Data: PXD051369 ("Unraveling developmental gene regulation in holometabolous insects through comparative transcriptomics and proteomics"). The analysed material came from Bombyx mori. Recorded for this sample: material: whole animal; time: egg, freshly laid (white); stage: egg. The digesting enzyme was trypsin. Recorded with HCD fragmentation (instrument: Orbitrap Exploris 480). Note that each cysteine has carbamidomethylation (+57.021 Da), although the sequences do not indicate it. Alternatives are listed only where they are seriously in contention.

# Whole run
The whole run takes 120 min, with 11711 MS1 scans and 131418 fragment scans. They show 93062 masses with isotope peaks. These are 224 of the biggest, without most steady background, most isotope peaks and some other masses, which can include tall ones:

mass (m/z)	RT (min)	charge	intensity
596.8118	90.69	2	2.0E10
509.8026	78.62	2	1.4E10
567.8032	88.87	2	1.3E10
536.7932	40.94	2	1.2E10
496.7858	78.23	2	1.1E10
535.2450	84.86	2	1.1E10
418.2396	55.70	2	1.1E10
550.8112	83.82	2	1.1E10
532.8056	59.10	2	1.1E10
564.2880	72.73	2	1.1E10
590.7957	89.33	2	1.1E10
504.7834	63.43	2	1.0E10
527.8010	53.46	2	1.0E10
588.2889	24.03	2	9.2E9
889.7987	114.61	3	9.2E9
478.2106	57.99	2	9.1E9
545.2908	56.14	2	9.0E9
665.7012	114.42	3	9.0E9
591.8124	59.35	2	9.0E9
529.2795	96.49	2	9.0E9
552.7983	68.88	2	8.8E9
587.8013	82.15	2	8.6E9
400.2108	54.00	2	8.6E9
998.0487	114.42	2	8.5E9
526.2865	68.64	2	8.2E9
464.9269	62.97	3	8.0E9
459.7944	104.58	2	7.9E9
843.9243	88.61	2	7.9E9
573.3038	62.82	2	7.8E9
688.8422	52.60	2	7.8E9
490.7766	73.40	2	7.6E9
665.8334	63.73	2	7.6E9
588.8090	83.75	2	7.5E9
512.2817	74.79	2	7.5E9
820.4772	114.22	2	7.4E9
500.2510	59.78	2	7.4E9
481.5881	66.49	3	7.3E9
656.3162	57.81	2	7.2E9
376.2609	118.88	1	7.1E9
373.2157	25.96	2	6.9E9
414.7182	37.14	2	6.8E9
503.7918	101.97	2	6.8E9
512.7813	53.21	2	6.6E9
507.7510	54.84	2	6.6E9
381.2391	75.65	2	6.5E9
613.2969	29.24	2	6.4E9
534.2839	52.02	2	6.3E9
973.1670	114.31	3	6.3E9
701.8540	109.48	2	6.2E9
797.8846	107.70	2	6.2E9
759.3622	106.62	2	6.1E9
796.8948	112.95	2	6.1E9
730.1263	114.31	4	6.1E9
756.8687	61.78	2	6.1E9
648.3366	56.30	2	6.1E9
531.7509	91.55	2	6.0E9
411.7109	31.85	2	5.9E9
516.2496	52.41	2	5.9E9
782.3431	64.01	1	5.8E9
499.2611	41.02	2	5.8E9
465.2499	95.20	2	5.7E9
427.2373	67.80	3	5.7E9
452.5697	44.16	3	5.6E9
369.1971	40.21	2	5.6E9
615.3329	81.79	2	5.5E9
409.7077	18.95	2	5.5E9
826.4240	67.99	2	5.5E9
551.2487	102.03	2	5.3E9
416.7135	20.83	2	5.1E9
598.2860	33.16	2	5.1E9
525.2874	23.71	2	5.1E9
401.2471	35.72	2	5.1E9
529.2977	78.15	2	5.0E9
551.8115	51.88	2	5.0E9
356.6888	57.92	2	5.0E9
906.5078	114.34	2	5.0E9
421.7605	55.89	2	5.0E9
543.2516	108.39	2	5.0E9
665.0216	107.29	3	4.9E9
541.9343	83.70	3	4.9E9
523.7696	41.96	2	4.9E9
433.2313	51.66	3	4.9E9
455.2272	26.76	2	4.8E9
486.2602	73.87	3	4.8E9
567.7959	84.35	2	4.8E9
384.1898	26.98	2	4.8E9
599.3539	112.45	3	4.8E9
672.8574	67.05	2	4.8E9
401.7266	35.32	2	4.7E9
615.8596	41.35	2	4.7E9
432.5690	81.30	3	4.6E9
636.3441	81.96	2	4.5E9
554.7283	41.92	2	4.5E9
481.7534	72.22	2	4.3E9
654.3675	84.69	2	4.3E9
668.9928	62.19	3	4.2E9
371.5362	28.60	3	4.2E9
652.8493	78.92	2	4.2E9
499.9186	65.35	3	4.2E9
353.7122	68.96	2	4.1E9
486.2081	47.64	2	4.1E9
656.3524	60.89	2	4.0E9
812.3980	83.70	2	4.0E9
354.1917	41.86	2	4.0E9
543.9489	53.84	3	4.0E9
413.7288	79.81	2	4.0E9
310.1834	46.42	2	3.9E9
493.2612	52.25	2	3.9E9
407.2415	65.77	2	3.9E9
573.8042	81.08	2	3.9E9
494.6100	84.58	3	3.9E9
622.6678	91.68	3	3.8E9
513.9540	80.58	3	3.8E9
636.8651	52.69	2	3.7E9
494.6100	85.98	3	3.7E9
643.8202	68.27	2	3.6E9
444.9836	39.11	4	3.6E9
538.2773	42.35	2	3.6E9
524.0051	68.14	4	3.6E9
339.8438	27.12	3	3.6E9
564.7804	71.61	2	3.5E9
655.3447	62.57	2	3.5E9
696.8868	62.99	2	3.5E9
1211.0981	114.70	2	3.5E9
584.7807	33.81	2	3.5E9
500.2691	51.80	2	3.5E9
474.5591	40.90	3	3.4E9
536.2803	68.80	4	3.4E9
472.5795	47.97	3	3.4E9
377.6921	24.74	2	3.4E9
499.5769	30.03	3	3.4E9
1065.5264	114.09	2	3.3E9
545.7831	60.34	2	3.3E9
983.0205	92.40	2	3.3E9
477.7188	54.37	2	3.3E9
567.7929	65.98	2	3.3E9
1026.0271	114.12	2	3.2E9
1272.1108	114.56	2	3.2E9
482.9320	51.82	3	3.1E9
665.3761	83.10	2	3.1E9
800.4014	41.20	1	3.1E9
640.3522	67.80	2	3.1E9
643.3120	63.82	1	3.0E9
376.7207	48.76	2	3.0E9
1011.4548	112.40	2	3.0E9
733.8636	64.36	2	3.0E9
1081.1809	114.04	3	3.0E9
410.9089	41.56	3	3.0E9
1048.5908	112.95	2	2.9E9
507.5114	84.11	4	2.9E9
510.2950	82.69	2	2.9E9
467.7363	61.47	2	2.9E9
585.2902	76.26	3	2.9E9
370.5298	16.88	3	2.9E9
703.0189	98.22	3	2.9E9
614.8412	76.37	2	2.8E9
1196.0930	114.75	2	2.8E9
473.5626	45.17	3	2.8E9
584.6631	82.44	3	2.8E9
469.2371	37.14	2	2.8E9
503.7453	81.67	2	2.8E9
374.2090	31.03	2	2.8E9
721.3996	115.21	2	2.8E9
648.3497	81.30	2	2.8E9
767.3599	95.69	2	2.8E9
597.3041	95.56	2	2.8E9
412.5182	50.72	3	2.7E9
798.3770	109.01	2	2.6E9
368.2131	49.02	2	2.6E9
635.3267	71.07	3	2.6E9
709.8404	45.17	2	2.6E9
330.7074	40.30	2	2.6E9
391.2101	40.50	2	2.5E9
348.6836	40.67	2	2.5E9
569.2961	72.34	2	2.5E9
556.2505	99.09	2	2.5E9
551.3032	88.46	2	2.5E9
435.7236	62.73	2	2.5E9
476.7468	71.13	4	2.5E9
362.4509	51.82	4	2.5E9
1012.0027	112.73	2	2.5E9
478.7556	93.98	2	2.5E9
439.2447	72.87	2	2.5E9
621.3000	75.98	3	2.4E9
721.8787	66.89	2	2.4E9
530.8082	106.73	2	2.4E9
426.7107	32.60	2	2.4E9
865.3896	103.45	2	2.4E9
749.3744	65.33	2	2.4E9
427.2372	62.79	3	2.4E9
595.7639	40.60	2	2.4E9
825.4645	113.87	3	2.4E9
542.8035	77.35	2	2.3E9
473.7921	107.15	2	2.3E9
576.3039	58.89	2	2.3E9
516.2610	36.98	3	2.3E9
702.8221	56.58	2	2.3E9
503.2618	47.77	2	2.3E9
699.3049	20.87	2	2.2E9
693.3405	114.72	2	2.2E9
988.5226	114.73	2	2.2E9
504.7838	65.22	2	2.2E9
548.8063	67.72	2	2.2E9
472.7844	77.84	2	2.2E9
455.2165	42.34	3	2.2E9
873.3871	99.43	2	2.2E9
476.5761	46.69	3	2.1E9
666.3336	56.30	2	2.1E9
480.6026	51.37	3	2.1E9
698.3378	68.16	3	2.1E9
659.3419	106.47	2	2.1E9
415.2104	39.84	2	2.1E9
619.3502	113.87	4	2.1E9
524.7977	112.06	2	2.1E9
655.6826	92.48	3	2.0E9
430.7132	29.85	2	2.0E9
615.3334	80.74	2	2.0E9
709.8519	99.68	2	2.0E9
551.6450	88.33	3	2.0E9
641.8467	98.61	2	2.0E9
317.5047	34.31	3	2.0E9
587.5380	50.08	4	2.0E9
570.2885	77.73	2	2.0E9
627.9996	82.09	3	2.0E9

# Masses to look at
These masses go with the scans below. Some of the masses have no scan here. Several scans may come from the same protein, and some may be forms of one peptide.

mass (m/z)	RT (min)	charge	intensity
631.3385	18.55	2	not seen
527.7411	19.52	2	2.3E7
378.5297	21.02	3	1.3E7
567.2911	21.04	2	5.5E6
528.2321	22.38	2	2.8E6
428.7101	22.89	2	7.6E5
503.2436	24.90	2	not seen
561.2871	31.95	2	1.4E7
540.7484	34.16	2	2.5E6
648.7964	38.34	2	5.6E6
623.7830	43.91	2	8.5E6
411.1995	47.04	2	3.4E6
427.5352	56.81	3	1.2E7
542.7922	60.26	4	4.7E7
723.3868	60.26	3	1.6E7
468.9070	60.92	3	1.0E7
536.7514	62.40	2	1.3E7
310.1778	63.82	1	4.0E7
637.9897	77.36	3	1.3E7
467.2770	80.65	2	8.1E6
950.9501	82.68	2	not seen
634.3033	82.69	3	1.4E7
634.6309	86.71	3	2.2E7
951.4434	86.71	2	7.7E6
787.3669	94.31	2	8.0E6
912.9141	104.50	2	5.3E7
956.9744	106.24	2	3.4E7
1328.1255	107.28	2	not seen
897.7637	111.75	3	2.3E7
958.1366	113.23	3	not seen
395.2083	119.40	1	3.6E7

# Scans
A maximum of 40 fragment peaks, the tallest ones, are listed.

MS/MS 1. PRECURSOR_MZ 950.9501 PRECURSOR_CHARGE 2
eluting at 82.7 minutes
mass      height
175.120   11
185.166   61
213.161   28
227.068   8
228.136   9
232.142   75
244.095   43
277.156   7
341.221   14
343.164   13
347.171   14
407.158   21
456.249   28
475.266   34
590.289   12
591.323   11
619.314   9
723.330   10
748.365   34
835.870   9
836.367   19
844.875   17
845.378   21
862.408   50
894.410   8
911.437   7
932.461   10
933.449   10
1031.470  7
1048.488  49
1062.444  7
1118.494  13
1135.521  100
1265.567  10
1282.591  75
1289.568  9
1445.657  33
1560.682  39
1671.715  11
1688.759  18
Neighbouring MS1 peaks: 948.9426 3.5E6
Assignment: LVQDYFSWNGTDKDGR
Reliability: very strong, 99%
Also possible: none found
Protein: Elongation factor 1-gamma (692391, A0A8R2DL95)
Peak identities:
175.120 → y1+
232.142 → y2+
347.171 → y3+
475.266 → y4+
590.289 → y5+
748.365 → y7+
862.408 → y8+
1048.488 → y9+
1135.521 → y10+
1282.591 → y11+
1445.657 → y12+
723.330 → y12++
1560.682 → y13+
844.875 → y14++
894.410 → y15++
213.161 → b2+
341.221 → b3+
456.249 → b4+
619.314 → b5+
845.378 → y8-NH3+
1031.470 → y9-NH3+
1118.494 → y10-NH3+
1265.567 → y11-NH3+
1671.715 → y14-NH3+
835.870 → y14-H2O++
836.367 → y14-NH3++
185.166 → a2+
228.136 → int. VQ
244.095 → int. QD
343.164 → int. VQD
407.158 → int. QDY

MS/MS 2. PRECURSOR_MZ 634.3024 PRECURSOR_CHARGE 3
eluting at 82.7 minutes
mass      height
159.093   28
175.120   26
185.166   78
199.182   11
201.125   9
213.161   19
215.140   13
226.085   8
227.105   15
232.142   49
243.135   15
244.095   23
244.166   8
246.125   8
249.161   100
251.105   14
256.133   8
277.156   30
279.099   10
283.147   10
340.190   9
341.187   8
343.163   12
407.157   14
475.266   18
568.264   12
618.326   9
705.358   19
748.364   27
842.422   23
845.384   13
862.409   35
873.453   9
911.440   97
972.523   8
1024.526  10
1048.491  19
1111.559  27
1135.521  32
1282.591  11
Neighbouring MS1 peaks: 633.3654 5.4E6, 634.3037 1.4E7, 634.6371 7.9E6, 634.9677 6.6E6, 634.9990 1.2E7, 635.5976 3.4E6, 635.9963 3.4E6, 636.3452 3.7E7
The same neutral mass as scan 1, in a different charge state and at about the same time. Shared peaks include that scan's y1+, y2+, y4+, y7+, y8+, y9+, y10+ and y11+.
Assignment: LVQDYFSWNGTDKDGR
Reliability: very strong, 99%
Also possible: none found
Protein: Elongation factor 1-gamma (692391, A0A8R2DL95)
Peak identities:
175.120 → y1+
232.142 → y2+
475.266 → y4+
748.364 → y7+
862.409 → y8+
1048.491 → y9+
1135.521 → y10+
568.264 → y10++
1282.591 → y11+
213.161 → b2+
845.384 → y8-NH3+
185.166 → a2+
244.095 → int. QD
251.105 → int. DY-CO
279.099 → int. DY
343.163 → int. VQD
407.157 → int. QDY
159.093 → Imm-W

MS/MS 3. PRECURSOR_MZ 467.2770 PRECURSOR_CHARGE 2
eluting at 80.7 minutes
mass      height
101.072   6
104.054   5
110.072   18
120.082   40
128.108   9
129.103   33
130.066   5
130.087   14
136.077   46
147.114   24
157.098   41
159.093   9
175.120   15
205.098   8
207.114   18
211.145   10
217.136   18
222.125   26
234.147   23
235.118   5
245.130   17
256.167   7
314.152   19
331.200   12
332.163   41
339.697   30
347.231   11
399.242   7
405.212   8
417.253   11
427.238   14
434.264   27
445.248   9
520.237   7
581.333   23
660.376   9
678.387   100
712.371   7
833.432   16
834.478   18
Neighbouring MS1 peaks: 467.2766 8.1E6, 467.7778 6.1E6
Assignment: VGVPFSISK
Reliability: very strong, 99%
Also possible: none found
Protein: TIN-ag-RP (100144548, A0MA79)
Peak identities:
147.114 → y1+
234.147 → y2+
347.231 → y3+
434.264 → y4+
581.333 → y5+
678.387 → y6+
339.697 → y6++
834.478 → y8+
157.098 → b2+
256.167 → b3+
130.087 → y1-NH3+
660.376 → y6-H2O+
129.103 → a2+
217.136 → int. PF-CO
245.130 → int. PF
314.152 → int. PFS-H2O
332.163 → int. PFS
445.248 → int. PFSI
120.082 → Imm-F

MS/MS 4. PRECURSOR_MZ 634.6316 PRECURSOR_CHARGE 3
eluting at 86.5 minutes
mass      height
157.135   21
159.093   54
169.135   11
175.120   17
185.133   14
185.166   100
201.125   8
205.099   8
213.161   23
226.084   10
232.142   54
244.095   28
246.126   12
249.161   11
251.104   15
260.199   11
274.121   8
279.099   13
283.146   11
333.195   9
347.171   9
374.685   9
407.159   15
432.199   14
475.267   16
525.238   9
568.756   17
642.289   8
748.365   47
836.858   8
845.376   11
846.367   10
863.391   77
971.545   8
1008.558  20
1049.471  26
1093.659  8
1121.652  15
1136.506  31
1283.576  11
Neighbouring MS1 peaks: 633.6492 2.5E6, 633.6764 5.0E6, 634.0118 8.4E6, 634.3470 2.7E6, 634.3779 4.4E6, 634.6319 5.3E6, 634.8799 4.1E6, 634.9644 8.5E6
Compared with scan 1, the neutral mass is about 0.99 Da heavier. Shared peaks include that scan's b2+, y1+, y2+, y3+, y4+ and y7+. Shifted by that mass: that scan's y8+ to 863.391, y9+ to 1049.471, y10+ to 1136.506, y11+ to 1283.576.
Assignment: LVQDYFSWN(+0.98)GTDKDGR
Reliability: very strong, 99%
Also possible: none found
Protein: Elongation factor 1-gamma (692391, A0A8R2DL95)
Peak identities:
175.120 → y1+
232.142 → y2+
347.171 → y3+
475.267 → y4+
748.365 → y7+
374.685 → y7++
863.391 → y8+
432.199 → y8++
1049.471 → y9+
525.238 → y9++
1136.506 → y10+
568.756 → y10++
1283.576 → y11+
642.289 → y11++
213.161 → b2+
846.367 → y8-NH3+
836.858 → y14-NH3++
185.166 → a2+
244.095 → int. QD
246.126 → int. SW-CO
251.104 → int. DY-CO
274.121 → int. SW
279.099 → int. DY
407.159 → int. QDY
159.093 → Imm-W

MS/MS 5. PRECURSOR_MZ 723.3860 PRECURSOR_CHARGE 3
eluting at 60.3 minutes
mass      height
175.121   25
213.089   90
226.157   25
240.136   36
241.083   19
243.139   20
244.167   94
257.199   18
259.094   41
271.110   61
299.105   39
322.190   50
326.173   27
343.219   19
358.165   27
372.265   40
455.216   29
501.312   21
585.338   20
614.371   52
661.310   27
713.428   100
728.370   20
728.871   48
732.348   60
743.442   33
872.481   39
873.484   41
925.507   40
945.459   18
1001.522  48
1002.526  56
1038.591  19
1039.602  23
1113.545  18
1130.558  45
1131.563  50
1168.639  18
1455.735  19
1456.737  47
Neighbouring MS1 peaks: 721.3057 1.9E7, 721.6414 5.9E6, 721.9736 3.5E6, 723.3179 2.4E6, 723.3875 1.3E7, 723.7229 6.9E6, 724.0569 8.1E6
Assignment: KKEEVVPDLEEEELEKPK
Reliability: very strong, 99%
Also possible: none found
Protein: Elongation factor 1-gamma (692391, A0A8R2DL95)
Peak identities:
244.167 → y2+
372.265 → y3+
501.312 → y4+
743.442 → y6+
872.481 → y7+
1001.522 → y8+
1130.558 → y9+
1455.735 → y12+
728.370 → y12++
257.199 → b2+
713.428 → b6+
925.507 → b8+
1038.591 → b9+
226.157 → y2-H2O+
1113.545 → y9-NH3+
1002.526 → b17-H2O++
326.173 → int. PDL
358.165 → int. EEV
455.216 → int. PDLE
873.484 → y7+ iso1
1039.602 → b9+ iso1
1131.563 → y9+ iso1

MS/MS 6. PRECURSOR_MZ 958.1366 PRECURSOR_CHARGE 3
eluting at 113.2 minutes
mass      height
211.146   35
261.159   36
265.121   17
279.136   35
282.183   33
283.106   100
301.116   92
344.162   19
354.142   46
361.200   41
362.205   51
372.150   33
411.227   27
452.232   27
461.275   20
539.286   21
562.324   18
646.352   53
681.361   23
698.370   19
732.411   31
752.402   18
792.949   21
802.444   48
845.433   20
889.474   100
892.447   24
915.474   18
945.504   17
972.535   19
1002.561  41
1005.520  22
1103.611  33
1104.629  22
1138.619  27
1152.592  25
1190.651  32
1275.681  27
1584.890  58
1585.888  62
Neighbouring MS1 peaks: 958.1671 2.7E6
Assignment: KQAFASVCLFGEDN(+0.98)NSTISGVWVWR
Reliability: weak, 40%
Also possible: KQAFASVCLFGEDNN(+0.98)STISGVWVWR [very weak, 30%]; KQAFASVCLFGEDNNSTISGVWVWR via the M+1 peak [very weak, 20%]
Protein: Elongation factor 1-gamma (692391, A0A8R2DL95)
Peak identities (first sequence):
361.200 → y2+
646.352 → y4+
802.444 → y6+
889.474 → y7+
1002.561 → y8+
1103.611 → y9+
1190.651 → y10+
732.411 → b7+
892.447 → b8+
1005.520 → b9+
1152.592 → b10+

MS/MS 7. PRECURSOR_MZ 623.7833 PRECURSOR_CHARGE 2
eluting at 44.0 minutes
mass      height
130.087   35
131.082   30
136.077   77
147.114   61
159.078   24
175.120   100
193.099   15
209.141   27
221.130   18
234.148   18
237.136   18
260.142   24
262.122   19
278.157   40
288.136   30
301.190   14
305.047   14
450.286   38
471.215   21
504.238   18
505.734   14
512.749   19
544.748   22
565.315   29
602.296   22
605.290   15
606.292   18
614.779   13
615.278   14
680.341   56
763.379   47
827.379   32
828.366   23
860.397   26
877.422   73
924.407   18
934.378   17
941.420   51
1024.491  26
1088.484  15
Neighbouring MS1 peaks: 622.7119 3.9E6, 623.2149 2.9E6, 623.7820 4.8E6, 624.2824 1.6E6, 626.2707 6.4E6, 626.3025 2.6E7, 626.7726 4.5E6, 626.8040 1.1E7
Assignment: GTFNM(+15.99)DDFKR
Reliability: very strong, 99%
Also possible: none found
Protein: Elongation factor 1-gamma (692391, A0A8R2DL95)
Peak identities:
175.120 → y1+
450.286 → y3+
565.315 → y4+
680.341 → y5+
827.379 → y6+
941.420 → y7+
471.215 → y7++
1088.484 → y8+
544.748 → y8++
159.078 → b2+
763.379 → y6-CH4SO+
877.422 → y7-CH4SO+
1024.491 → y8-CH4SO+
512.749 → y8-CH4SO++
288.136 → b3-H2O+
131.082 → a2+
614.779 → p-H2O++
615.278 → p-H2O++ iso1

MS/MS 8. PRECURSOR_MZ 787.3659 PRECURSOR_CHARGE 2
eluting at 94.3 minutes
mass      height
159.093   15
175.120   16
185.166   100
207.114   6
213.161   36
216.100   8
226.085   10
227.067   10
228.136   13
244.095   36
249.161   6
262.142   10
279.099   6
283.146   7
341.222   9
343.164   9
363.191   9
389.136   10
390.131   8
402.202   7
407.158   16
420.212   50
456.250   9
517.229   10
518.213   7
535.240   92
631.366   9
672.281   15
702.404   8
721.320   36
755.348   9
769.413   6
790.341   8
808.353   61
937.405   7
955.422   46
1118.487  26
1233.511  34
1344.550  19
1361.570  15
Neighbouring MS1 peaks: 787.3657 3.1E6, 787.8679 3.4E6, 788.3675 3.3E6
Relative to scan 4, the neutral mass is about 328.16 Da lighter. The peaks in common include that scan's b2+. Shifted by that mass: that scan's y7+ to 420.212 (y4+ here), y8+ to 535.240 (y5+ here), y9+ to 721.320 (y6+ here), y10+ to 808.353 (y7+ here), y11+ to 955.422 (y8+ here).
Assignment: LVQDYFSWN(+0.98)GTDK
Reliability: very strong, 99%
Also possible: none found
Protein: Elongation factor 1-gamma (692391, A0A8R2DL95)
Peak identities:
262.142 → y2+
363.191 → y3+
420.212 → y4+
535.240 → y5+
721.320 → y6+
808.353 → y7+
955.422 → y8+
1118.487 → y9+
1233.511 → y10+
1361.570 → y11+
213.161 → b2+
341.222 → b3+
456.250 → b4+
402.202 → y4-H2O+
517.229 → y5-H2O+
518.213 → y5-NH3+
790.341 → y7-H2O+
937.405 → y8-H2O+
1344.550 → y11-NH3+
672.281 → y11-H2O++
185.166 → a2+
216.100 → int. QD-CO
228.136 → int. VQ
244.095 → int. QD
279.099 → int. DY
343.164 → int. VQD
389.136 → int. N(+0.98)GTD
407.158 → int. QDY
159.093 → Imm-W

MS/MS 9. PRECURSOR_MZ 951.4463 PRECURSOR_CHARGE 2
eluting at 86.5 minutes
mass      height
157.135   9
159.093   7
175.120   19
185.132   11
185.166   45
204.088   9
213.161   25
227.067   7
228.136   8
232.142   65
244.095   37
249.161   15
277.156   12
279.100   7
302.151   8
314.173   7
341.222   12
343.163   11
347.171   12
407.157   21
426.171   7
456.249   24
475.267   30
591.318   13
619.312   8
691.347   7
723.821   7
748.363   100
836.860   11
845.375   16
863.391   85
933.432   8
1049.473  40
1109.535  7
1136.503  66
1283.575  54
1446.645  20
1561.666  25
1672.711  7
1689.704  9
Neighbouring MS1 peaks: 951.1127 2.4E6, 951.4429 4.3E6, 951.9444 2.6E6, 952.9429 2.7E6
The same neutral mass as scan 4, at another charge and at about the same time. The peaks in common include scan 4's y2+, y3+, y4+, y7+, y8+, y9+, y10+ and y11+.
Assignment: LVQDYFSWN(+0.98)GTDKDGR
Reliability: very strong, 99%
Also possible: none found
Protein: Elongation factor 1-gamma (692391, A0A8R2DL95)
Peak identities:
175.120 → y1+
232.142 → y2+
347.171 → y3+
475.267 → y4+
691.347 → y6+
748.363 → y7+
863.391 → y8+
1049.473 → y9+
1136.503 → y10+
1283.575 → y11+
1446.645 → y12+
723.821 → y12++
1561.666 → y13+
845.375 → y14++
213.161 → b2+
341.222 → b3+
456.249 → b4+
619.312 → b5+
1672.711 → y14-NH3+
836.860 → y14-NH3++
185.166 → a2+
591.318 → a5+
228.136 → int. VQ
244.095 → int. QD
279.100 → int. DY
343.163 → int. VQD
407.157 → int. QDY
426.171 → int. DYF
159.093 → Imm-W

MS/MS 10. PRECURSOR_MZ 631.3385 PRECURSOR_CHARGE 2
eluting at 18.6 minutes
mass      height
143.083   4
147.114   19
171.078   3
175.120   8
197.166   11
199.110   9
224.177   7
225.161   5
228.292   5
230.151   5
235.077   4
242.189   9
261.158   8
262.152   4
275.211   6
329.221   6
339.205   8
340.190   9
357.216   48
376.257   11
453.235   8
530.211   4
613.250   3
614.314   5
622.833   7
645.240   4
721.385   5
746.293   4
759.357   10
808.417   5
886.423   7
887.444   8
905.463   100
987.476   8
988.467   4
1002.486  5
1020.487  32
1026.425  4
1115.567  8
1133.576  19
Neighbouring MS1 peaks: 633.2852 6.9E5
Assignment: KLDPSSEETKK
Reliability: very strong, 99%
Also possible: none found
Protein: Elongation factor 1-gamma (692391, A0A8R2DL95)
Peak identities:
147.114 → y1+
275.211 → y2+
376.257 → y3+
721.385 → y6+
808.417 → y7+
905.463 → y8+
453.235 → y8++
1020.487 → y9+
1133.576 → y10+
242.189 → b2+
357.216 → b3+
886.423 → b8+
987.476 → b9+
1115.567 → b10+
887.444 → y8-H2O+
1002.486 → y9-H2O+
224.177 → b2-H2O+
225.161 → b2-NH3+
339.205 → b3-H2O+
340.190 → b3-NH3+
262.152 → b5-H2O++
329.221 → a3+
622.833 → p-NH3++
230.151 → int. TK
530.211 → int. PSSEE

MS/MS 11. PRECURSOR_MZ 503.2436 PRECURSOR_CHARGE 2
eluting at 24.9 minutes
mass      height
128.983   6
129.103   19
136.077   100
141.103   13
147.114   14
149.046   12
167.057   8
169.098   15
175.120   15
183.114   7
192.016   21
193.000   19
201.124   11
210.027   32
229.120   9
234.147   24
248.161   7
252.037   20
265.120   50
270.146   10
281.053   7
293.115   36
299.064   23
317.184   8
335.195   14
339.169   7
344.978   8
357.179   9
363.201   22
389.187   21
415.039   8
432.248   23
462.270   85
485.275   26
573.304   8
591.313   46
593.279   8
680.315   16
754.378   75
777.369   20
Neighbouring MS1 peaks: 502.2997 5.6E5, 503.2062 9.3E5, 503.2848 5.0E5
Assignment: LDPSSEETK
Reliability: strong, 90%
Also possible: none found
Protein: Elongation factor 1-gamma (692391, A0A8R2DL95)
Peak identities:
147.114 → y1+
248.161 → y2+
593.279 → y5+
680.315 → y6+
777.369 → y7+
389.187 → y7++
229.120 → b2+
129.103 → y1-H2O+
201.124 → a2+

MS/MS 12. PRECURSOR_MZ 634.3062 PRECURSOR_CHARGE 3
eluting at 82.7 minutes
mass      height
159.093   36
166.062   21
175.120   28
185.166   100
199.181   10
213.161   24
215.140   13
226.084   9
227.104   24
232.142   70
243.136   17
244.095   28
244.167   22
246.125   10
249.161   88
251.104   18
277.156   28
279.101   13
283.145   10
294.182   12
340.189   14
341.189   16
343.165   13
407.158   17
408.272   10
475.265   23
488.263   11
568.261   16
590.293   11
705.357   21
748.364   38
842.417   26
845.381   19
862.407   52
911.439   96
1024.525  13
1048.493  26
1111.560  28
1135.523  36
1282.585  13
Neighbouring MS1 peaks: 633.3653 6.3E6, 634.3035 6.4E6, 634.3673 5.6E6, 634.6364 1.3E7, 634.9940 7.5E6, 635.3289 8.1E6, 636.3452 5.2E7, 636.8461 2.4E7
The same neutral mass as scan 1, at another charge and at about the same time. Shared peaks include that scan's y2+, y4+, y5+, y7+, y8+, y9+, y10+ and y11+.
Assignment: LVQDYFSWNGTDKDGR
Reliability: strong, 90%
Also possible: none found
Protein: Elongation factor 1-gamma (692391, A0A8R2DL95)
Peak identities:
175.120 → y1+
232.142 → y2+
475.265 → y4+
590.293 → y5+
748.364 → y7+
862.407 → y8+
1048.493 → y9+
1135.523 → y10+
568.261 → y10++
1282.585 → y11+
213.161 → b2+
845.381 → y8-NH3+
185.166 → a2+
244.095 → int. QD
251.104 → int. DY-CO
279.101 → int. DY
343.165 → int. VQD
407.158 → int. QDY
159.093 → Imm-W

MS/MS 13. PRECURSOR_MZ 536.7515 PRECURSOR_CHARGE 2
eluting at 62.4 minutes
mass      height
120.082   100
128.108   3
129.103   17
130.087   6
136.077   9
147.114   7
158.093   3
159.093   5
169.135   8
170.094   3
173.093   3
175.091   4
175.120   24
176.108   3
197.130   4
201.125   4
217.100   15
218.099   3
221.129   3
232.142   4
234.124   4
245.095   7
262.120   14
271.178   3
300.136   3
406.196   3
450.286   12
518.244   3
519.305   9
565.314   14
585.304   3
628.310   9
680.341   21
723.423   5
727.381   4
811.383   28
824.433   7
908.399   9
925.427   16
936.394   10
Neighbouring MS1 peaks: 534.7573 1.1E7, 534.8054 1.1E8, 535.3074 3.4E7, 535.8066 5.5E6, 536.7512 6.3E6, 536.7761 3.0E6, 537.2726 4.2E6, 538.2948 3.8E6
Against scan 7, this peptide measures about 174.06 Da lighter. The peaks in common include scan 7's y1+, y3+, y4+ and y5+.
Assignment: FNMDDFKR
Reliability: very strong, 99%
Also possible: none found
Protein: Elongation factor 1-gamma (692391, A0A8R2DL95)
Peak identities:
175.120 → y1+
450.286 → y3+
565.314 → y4+
680.341 → y5+
811.383 → y6+
406.196 → y6++
925.427 → y7+
262.120 → b2+
158.093 → y1-NH3+
908.399 → y7-NH3+
245.095 → b2-NH3+
234.124 → a2+
120.082 → Imm-F

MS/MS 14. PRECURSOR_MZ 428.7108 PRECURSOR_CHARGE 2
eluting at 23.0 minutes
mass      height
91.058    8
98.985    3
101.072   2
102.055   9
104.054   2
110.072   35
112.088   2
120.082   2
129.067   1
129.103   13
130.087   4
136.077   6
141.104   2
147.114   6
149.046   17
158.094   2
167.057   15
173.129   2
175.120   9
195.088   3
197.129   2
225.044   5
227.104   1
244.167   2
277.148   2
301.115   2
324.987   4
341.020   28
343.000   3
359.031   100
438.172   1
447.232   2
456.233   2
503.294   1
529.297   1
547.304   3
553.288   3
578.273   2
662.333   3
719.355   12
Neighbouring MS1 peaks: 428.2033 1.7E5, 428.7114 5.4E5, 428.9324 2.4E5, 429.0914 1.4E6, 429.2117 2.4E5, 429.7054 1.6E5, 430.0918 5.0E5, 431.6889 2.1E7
Assignment: HGDQLMR
Reliability: very strong, 99%
Also possible: none found
Protein: TIN-ag-RP (100144548, A0MA79)
Peak identities:
175.120 → y1+
547.304 → y4+
662.333 → y5+
719.355 → y6+
195.088 → b2+
438.172 → b4+
158.094 → y1-NH3+
529.297 → y4-H2O+
301.115 → int. GDQ
101.072 → Imm-Q
104.054 → Imm-M
110.072 → Imm-H
112.088 → Imm-R-NH3

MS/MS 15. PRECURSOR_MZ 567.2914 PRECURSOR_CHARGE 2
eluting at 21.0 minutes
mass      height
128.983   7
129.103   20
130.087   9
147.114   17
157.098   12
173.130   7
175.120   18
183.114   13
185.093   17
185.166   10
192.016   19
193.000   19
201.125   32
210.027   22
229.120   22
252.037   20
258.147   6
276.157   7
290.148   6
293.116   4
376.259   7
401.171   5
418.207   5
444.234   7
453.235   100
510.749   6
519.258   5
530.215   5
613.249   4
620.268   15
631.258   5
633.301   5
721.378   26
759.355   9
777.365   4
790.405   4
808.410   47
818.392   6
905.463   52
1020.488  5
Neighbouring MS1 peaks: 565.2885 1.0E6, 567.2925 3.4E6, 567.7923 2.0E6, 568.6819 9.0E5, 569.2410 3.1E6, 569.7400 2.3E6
Relative to scan 10, this peptide measures about 128.09 Da lighter. Recurring here: that scan's y1+, y3+, y6+, y7+, y8+, y8++ and y9+. Shifted by that mass: that scan's b3+ to 229.120 (b2+ here).
Assignment: LDPSSEETKK
Reliability: very strong, 99%
Also possible: none found
Protein: Elongation factor 1-gamma (692391, A0A8R2DL95)
Peak identities:
147.114 → y1+
376.259 → y3+
721.378 → y6+
808.410 → y7+
905.463 → y8+
453.235 → y8++
1020.488 → y9+
510.749 → y9++
229.120 → b2+
129.103 → y1-H2O+
130.087 → y1-NH3+
790.405 → y7-H2O+
444.234 → y8-H2O++
201.125 → a2+
157.098 → int. PS-CO
185.093 → int. PS
401.171 → int. PSSE
530.215 → int. PSSEE
631.258 → int. PSSEET

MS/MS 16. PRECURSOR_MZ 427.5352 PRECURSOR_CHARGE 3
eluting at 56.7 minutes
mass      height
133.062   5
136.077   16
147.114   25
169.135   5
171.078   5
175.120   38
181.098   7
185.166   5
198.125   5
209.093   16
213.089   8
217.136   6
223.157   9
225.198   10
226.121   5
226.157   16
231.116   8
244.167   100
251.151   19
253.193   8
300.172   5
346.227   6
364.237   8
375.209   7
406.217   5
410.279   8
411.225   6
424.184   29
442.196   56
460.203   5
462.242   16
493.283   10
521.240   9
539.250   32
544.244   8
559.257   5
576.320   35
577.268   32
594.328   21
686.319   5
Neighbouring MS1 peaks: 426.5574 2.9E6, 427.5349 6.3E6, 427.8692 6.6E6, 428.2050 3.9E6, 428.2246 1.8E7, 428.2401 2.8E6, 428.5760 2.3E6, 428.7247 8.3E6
Assignment: ESKDPFDSMPK
Reliability: very strong, 99%
Also possible: none found
Protein: Elongation factor 1-gamma (692391, A0A8R2DL95)
Peak identities:
147.114 → y1+
244.167 → y2+
375.209 → y3+
462.242 → y4+
577.268 → y5+
460.203 → b4+
226.157 → y2-H2O+
559.257 → y5-H2O+
442.196 → b4-H2O+
539.250 → b5-H2O+
686.319 → b6-H2O+
213.089 → int. DP

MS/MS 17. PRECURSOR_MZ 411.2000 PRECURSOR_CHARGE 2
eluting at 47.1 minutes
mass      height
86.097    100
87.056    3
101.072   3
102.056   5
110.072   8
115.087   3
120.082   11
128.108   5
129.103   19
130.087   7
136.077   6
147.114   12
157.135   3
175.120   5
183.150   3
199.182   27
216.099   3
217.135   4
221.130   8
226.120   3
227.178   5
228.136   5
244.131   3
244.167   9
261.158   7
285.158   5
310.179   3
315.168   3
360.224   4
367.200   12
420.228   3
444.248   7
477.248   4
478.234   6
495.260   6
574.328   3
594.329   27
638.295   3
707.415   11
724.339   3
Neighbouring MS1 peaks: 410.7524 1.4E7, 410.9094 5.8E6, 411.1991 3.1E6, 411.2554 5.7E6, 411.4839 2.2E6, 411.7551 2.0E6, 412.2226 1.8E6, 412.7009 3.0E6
Assignment: PFDSMPK
Reliability: weak, 60%
Also possible: none found
Protein: Elongation factor 1-gamma (692391, A0A8R2DL95), if the peptide is right
Peak identities:
147.114 → y1+
244.167 → y2+
724.339 → y6+
129.103 → y1-H2O+
130.087 → y1-NH3+
217.135 → a2+
120.082 → Imm-F

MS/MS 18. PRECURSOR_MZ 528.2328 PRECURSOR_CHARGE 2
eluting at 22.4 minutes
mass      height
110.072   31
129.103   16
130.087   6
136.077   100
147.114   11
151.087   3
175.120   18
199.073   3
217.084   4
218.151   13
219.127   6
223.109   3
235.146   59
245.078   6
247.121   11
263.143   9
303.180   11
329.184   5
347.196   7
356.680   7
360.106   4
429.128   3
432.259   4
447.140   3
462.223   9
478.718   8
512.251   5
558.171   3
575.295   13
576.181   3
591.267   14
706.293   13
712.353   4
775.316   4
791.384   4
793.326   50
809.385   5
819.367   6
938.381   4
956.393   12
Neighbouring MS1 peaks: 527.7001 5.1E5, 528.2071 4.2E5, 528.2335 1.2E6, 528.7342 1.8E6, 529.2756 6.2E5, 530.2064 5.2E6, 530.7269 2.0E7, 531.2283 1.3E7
Assignment: VYSN(+0.98)EDEAK
Reliability: very strong, 99%
Also possible: none found
Protein: Elongation factor 1-gamma (692391, A0A8R2DL95)
Peak identities:
147.114 → y1+
218.151 → y2+
347.196 → y3+
462.223 → y4+
591.267 → y5+
706.293 → y6+
793.326 → y7+
956.393 → y8+
263.143 → b2+
129.103 → y1-H2O+
130.087 → y1-NH3+
329.184 → y3-H2O+
775.316 → y7-H2O+
938.381 → y8-H2O+
235.146 → a2+
217.084 → int. N(+0.98)E-CO
245.078 → int. N(+0.98)E
360.106 → int. N(+0.98)ED
447.140 → int. SN(+0.98)ED
136.077 → Imm-Y

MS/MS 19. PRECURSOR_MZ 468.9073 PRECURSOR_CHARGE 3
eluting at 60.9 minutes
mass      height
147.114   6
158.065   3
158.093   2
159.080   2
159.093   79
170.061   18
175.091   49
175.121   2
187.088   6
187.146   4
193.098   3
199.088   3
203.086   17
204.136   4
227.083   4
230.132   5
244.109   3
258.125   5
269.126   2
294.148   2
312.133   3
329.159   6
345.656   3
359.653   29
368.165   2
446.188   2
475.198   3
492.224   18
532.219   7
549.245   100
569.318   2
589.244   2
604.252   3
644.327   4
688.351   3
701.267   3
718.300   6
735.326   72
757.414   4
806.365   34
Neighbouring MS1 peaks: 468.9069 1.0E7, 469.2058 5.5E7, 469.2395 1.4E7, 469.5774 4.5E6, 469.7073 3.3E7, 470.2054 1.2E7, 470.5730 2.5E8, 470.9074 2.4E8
Assignment: MSSQTLLSCHLK
Reliability: strong, 90%
Also possible: none found
Protein: TIN-ag-RP (100144548, A0MA79)
Peak identities:
147.114 → y1+
644.327 → y5+
757.414 → y6+

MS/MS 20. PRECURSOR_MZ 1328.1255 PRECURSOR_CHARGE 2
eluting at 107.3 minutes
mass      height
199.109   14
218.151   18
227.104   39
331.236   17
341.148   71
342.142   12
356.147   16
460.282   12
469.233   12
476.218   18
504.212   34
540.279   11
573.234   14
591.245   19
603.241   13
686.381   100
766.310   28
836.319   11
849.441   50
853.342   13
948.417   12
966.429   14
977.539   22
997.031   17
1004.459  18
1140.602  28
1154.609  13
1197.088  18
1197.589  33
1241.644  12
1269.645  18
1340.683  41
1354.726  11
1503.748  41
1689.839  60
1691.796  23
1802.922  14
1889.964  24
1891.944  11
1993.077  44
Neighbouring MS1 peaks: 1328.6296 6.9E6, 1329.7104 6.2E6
Assignment: FDPENYSIWYAEYKYPEELAK
Reliability: very strong, 99%
Also possible: none found
Protein: Elongation factor 1-gamma (692391, A0A8R2DL95)
Peak identities:
218.151 → y2+
331.236 → y3+
460.282 → y4+
686.381 → y6+
849.441 → y7+
977.539 → y8+
1140.602 → y9+
1269.645 → y10+
1340.683 → y11+
1503.748 → y12+
1689.839 → y13+
1802.922 → y14+
1197.088 → y19++
603.241 → b5+
766.310 → b6+
853.342 → b7+
966.429 → b8+
836.319 → b7-NH3+
948.417 → b8-H2O+
199.109 → int. PE-CO
227.104 → int. PE
341.148 → int. PEN
356.147 → int. PEE
469.233 → int. PEEL
504.212 → int. PENY
591.245 → int. PENYS
1197.589 → y19++ iso1

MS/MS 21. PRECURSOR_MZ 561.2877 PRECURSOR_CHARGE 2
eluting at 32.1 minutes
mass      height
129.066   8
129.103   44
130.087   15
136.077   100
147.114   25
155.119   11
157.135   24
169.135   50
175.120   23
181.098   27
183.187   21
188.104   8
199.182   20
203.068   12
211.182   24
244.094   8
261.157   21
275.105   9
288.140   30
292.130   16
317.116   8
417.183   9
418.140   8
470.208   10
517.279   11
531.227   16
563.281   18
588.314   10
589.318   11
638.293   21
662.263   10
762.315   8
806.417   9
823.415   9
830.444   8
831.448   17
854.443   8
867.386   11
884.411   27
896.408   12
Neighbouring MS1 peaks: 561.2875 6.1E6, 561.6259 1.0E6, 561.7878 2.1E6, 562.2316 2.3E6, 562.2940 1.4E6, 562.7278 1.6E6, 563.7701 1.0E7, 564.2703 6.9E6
Assignment: YQELAGAQNK
Reliability: very strong, 99%
Also possible: none found
Protein: Elongation factor 1-gamma (692391, A0A8R2DL95)
Peak identities:
147.114 → y1+
261.157 → y2+
517.279 → y5+
588.314 → y6+
830.444 → y8+
292.130 → b2+
129.103 → y1-H2O+
130.087 → y1-NH3+
275.105 → b2-NH3+
136.077 → Imm-Y

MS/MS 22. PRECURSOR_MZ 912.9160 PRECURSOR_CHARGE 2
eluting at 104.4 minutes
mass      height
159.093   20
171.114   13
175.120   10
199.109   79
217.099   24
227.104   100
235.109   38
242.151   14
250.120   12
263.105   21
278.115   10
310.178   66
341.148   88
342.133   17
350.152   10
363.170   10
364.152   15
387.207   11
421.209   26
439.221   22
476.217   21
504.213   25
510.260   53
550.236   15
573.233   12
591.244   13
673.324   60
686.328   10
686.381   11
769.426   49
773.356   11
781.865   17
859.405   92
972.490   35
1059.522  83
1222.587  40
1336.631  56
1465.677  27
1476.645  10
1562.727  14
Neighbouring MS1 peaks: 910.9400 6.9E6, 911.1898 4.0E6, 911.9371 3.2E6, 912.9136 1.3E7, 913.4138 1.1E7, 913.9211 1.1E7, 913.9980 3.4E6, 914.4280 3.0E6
Against scan 20, the neutral mass is about 830.42 Da lighter. Moved by the same mass: that scan's y9+ to 310.178 (y2+ here), y10+ to 439.221 (y3+ here), y11+ to 510.260 (y4+ here), y12+ to 673.324 (y5+ here), y13+ to 859.405 (y6+ here).
Assignment: FDPENYSIWYAEYK
Reliability: very strong, 99%
Also possible: none found
Protein: Elongation factor 1-gamma (692391, A0A8R2DL95)
Peak identities:
310.178 → y2+
439.221 → y3+
510.260 → y4+
673.324 → y5+
859.405 → y6+
972.490 → y7+
1059.522 → y8+
1222.587 → y9+
1336.631 → y10+
1465.677 → y11+
1562.727 → y12+
781.865 → y12++
263.105 → b2+
421.209 → y3-H2O+
773.356 → y12-NH3++
235.109 → a2+
199.109 → int. PE-CO
227.104 → int. PE
250.120 → int. NY-CO
278.115 → int. NY
341.148 → int. PEN
342.133 → int. DPE
350.152 → int. WY
364.152 → int. YAE
387.207 → int. SIW
504.213 → int. PENY
550.236 → int. WYAE
591.244 → int. PENYS
159.093 → Imm-W

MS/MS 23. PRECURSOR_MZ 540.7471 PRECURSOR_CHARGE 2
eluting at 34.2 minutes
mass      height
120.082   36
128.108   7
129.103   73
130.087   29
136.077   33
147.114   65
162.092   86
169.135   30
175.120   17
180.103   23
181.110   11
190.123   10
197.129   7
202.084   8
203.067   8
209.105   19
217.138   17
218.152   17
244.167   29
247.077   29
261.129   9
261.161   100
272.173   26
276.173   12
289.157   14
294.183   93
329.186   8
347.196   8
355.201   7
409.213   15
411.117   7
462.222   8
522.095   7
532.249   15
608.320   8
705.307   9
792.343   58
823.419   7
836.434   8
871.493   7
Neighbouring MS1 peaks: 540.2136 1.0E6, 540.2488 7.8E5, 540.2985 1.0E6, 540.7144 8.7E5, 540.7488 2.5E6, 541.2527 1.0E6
Compared with scan 18, this peptide measures about 25.03 Da heavier. Recurring here: that scan's y1+, y2+, y3+ and y4+.
Assignment: (+26.02)-VYSNEDEAK
Reliability: strong, 85%
Also possible: none found
Protein: Elongation factor 1-gamma (692391, A0A8R2DL95)
Peak identities:
147.114 → y1+
218.152 → y2+
347.196 → y3+
462.222 → y4+
705.307 → y6+
792.343 → y7+
289.157 → b2+
129.103 → y1-H2O+
130.087 → y1-NH3+
329.186 → y3-H2O+
261.161 → a2+
136.077 → Imm-Y

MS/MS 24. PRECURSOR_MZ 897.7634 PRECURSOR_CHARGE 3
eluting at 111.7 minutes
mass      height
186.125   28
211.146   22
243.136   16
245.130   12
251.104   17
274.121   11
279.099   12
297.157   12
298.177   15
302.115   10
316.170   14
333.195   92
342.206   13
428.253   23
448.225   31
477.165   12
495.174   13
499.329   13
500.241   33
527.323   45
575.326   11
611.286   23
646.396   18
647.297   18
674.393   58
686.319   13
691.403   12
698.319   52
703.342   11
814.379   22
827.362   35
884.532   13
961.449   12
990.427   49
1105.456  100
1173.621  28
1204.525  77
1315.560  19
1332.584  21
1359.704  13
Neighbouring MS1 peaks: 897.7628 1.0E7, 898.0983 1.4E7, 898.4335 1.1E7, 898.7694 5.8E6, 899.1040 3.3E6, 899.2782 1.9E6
Assignment: GKELVFPLSSDWQVDYESYDWK
Reliability: very strong, 99%
Also possible: none found
Protein: Elongation factor 1-gamma (692391, A0A8R2DL95)
Peak identities:
333.195 → y2+
448.225 → y3+
611.286 → y4+
698.319 → y5+
827.362 → y6+
990.427 → y7+
1105.456 → y8+
1204.525 → y9+
1332.584 → y10+
186.125 → b2+
428.253 → b4+
527.323 → b5+
674.393 → b6+
884.532 → b8+
1173.621 → b11+
1359.704 → b12+
316.170 → y2-NH3+
1315.560 → y10-NH3+
297.157 → b3-H2O+
499.329 → a5+
646.396 → a6+
211.146 → int. PL
243.136 → int. EL
245.130 → int. FP
251.104 → int. SY
274.121 → int. DW-CO
279.099 → int. DY
298.177 → int. PLS
302.115 → int. DW
342.206 → int. ELV
495.174 → int. DYES
500.241 → int. PLSSD
686.319 → int. PLSSDW

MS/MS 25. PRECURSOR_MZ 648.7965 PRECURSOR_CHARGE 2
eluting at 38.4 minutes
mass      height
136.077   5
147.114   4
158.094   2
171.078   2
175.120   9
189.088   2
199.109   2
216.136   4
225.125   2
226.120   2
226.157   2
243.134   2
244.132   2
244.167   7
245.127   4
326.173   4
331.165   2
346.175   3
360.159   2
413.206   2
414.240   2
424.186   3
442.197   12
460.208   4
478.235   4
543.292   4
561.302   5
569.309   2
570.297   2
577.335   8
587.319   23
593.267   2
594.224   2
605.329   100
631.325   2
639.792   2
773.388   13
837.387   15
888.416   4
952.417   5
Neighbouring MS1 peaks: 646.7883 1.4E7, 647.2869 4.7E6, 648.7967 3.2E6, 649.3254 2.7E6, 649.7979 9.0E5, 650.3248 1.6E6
Against scan 16, the neutral mass is about 15.99 Da heavier. Recurring here: that scan's b4+, y1+ and y2+. Shifted by that mass: scan 16's y4+ to 478.235, y5+ to 593.267.
Assignment: ESKDPFDSM(+15.99)PK
Reliability: very strong, 99%
Also possible: none found
Protein: Elongation factor 1-gamma (692391, A0A8R2DL95)
Peak identities:
147.114 → y1+
244.167 → y2+
478.235 → y4+
593.267 → y5+
837.387 → y7+
952.417 → y8+
460.208 → b4+
226.157 → y2-H2O+
414.240 → y4-CH4SO+
773.388 → y7-CH4SO+
888.416 → y8-CH4SO+
442.197 → b4-H2O+
189.088 → a2+
639.792 → p-H2O++
331.165 → int. SKD
360.159 → int. DPF
594.224 → int. PFDSM(+15.99)

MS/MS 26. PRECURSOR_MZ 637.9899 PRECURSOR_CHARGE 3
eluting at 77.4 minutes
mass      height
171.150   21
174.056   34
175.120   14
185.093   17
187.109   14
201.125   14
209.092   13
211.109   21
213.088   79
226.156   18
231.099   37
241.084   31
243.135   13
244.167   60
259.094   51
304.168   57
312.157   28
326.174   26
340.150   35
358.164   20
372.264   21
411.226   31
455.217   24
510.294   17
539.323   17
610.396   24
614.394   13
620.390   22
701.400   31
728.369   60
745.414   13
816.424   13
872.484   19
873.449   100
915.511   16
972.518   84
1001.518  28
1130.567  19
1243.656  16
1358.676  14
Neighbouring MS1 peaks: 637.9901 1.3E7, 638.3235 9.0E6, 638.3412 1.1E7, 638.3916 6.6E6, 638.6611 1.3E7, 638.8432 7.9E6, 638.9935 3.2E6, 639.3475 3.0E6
Relative to scan 5, the neutral mass is about 256.19 Da lighter. Recurring here: scan 5's y2+, y3+, y7+, y8+, y9+ and y12++.
Assignment: EEVVPDLEEEELEKPK
Reliability: very strong, 99%
Also possible: none found
Protein: Elongation factor 1-gamma (692391, A0A8R2DL95)
Peak identities:
244.167 → y2+
372.264 → y3+
614.394 → y5+
872.484 → y7+
1001.518 → y8+
1130.567 → y9+
1243.656 → y10+
1358.676 → y11+
728.369 → y12++
259.094 → b2+
358.164 → b3+
226.156 → y2-H2O+
241.084 → b2-H2O+
340.150 → b3-H2O+
231.099 → a2+
312.157 → int. VPD
326.174 → int. PDL
411.226 → int. VVPD
455.217 → int. PDLE

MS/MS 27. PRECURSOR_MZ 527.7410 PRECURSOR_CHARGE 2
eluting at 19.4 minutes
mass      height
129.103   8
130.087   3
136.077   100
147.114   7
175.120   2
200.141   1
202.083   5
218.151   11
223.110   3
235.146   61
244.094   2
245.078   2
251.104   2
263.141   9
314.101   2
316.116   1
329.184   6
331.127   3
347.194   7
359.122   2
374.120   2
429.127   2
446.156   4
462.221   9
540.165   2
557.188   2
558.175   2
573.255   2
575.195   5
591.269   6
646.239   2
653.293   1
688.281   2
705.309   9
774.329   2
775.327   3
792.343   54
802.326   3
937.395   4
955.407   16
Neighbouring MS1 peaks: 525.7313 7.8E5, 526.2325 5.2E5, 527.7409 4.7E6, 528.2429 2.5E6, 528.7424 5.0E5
Against scan 18, this peptide measures about 0.98 Da lighter. The peaks in common include that scan's b2+, y1+, y2+, y3+, y4+ and y5+. Shifted by that mass: that scan's y6+ to 705.309, y7+ to 792.343, y8+ to 955.407.
Assignment: VYSNEDEAK
Reliability: very strong, 99%
Also possible: none found
Protein: Elongation factor 1-gamma (692391, A0A8R2DL95)
Peak identities:
147.114 → y1+
218.151 → y2+
347.194 → y3+
462.221 → y4+
591.269 → y5+
705.309 → y6+
792.343 → y7+
955.407 → y8+
263.141 → b2+
129.103 → y1-H2O+
130.087 → y1-NH3+
200.141 → y2-H2O+
329.184 → y3-H2O+
573.255 → y5-H2O+
688.281 → y6-NH3+
774.329 → y7-H2O+
937.395 → y8-H2O+
235.146 → a2+
202.083 → int. SN
223.110 → int. YS-CO
244.094 → int. NE
245.078 → int. ED
251.104 → int. YS
316.116 → int. DEA
331.127 → int. SNE
359.122 → int. NED
374.120 → int. EDE
446.156 → int. SNED
136.077 → Imm-Y

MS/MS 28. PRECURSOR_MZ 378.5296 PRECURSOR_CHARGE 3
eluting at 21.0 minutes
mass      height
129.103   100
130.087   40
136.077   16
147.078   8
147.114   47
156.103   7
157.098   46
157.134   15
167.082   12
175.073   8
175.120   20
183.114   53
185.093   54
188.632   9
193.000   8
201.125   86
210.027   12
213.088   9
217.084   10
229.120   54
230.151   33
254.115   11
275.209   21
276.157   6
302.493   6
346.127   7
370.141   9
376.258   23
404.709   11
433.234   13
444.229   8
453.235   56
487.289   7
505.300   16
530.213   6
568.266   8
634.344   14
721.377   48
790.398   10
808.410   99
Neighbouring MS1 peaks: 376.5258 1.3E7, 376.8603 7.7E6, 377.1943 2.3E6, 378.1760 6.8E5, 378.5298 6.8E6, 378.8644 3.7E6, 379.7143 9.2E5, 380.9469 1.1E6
Same neutral mass as scan 15, in a different charge state and at about the same time. Shared peaks include scan 15's b2+, y1+, y3+, y6+, y7+ and y8++.
Assignment: LDPSSEETKK
Reliability: very strong, 99%
Also possible: none found
Protein: Elongation factor 1-gamma (692391, A0A8R2DL95)
Peak identities:
147.114 → y1+
275.209 → y2+
376.258 → y3+
188.632 → y3++
505.300 → y4+
634.344 → y5+
721.377 → y6+
808.410 → y7+
404.709 → y7++
453.235 → y8++
302.493 → y8+++
229.120 → b2+
129.103 → y1-H2O+
130.087 → y1-NH3+
487.289 → y4-H2O+
790.398 → y7-H2O+
444.229 → y8-H2O++
201.125 → a2+
147.078 → int. SS-CO
157.098 → int. PS-CO
167.082 → int. PS-H2O
175.073 → int. SS
185.093 → int. PS
213.088 → int. DP
217.084 → int. SE
230.151 → int. TK
346.127 → int. SEE
530.213 → int. PSSEE

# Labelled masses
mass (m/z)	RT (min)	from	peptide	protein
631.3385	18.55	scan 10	KLDPSSEETKK	Elongation factor 1-gamma (A0A8R2DL95)
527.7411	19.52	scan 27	VYSNEDEAK	Elongation factor 1-gamma (A0A8R2DL95)
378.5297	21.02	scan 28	LDPSSEETKK	Elongation factor 1-gamma (A0A8R2DL95)
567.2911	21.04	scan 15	LDPSSEETKK	Elongation factor 1-gamma (A0A8R2DL95)
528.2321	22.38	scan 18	VYSN(+0.98)EDEAK	Elongation factor 1-gamma (A0A8R2DL95)
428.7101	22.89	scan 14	HGDQLMR	TIN-ag-RP (A0MA79)
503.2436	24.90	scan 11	LDPSSEETK	Elongation factor 1-gamma (A0A8R2DL95)
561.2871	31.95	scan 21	YQELAGAQNK	Elongation factor 1-gamma (A0A8R2DL95)
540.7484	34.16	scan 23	(+26.02)-VYSNEDEAK	Elongation factor 1-gamma (A0A8R2DL95)
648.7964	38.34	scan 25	ESKDPFDSM(+15.99)PK	Elongation factor 1-gamma (A0A8R2DL95)
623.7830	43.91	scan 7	GTFNM(+15.99)DDFKR	Elongation factor 1-gamma (A0A8R2DL95)
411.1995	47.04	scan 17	PFDSMPK (uncertain)	Elongation factor 1-gamma (A0A8R2DL95), if the peptide is right
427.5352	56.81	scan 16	ESKDPFDSMPK	Elongation factor 1-gamma (A0A8R2DL95)
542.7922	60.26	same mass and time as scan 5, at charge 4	KKEEVVPDLEEEELEKPK	Elongation factor 1-gamma (A0A8R2DL95)
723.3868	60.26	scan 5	KKEEVVPDLEEEELEKPK	Elongation factor 1-gamma (A0A8R2DL95)
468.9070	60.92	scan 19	MSSQTLLSCHLK	TIN-ag-RP (A0MA79)
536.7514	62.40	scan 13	FNMDDFKR	Elongation factor 1-gamma (A0A8R2DL95)
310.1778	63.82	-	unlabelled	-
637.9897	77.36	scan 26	EEVVPDLEEEELEKPK	Elongation factor 1-gamma (A0A8R2DL95)
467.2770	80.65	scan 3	VGVPFSISK	TIN-ag-RP (A0MA79)
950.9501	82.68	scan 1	LVQDYFSWNGTDKDGR	Elongation factor 1-gamma (A0A8R2DL95)
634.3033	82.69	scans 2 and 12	LVQDYFSWNGTDKDGR	Elongation factor 1-gamma (A0A8R2DL95)
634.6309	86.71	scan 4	LVQDYFSWN(+0.98)GTDKDGR	Elongation factor 1-gamma (A0A8R2DL95)
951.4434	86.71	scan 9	LVQDYFSWN(+0.98)GTDKDGR	Elongation factor 1-gamma (A0A8R2DL95)
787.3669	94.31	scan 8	LVQDYFSWN(+0.98)GTDK	Elongation factor 1-gamma (A0A8R2DL95)
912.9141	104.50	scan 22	FDPENYSIWYAEYK	Elongation factor 1-gamma (A0A8R2DL95)
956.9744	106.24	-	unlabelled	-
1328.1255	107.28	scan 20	FDPENYSIWYAEYKYPEELAK	Elongation factor 1-gamma (A0A8R2DL95)
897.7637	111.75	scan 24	GKELVFPLSSDWQVDYESYDWK	Elongation factor 1-gamma (A0A8R2DL95)
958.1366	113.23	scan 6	KQAFASVCLFGEDN(+0.98)NSTISGVWVWR (uncertain)	Elongation factor 1-gamma (A0A8R2DL95)
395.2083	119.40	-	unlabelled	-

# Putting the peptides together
- Scans 1, 2, 4, 5, 6, 7, 8, 9, 10, 11, 12, 13, 15, 16, 18, 20, 21, 22, 23, 24, 25, 26, 27 and 28: 16 peptides of Elongation factor 1-gamma (692391, A0A8R2DL95). These scans cover residues 264-273, 290-337, 346-366 and 386-459 of its 468 residues. Scan 17 may belong here too.
- Scans 3, 14 and 19: 3 peptides of TIN-ag-RP (100144548, A0MA79). These scans cover residues 236-247, 295-303 and 340-346 of its 404 residues.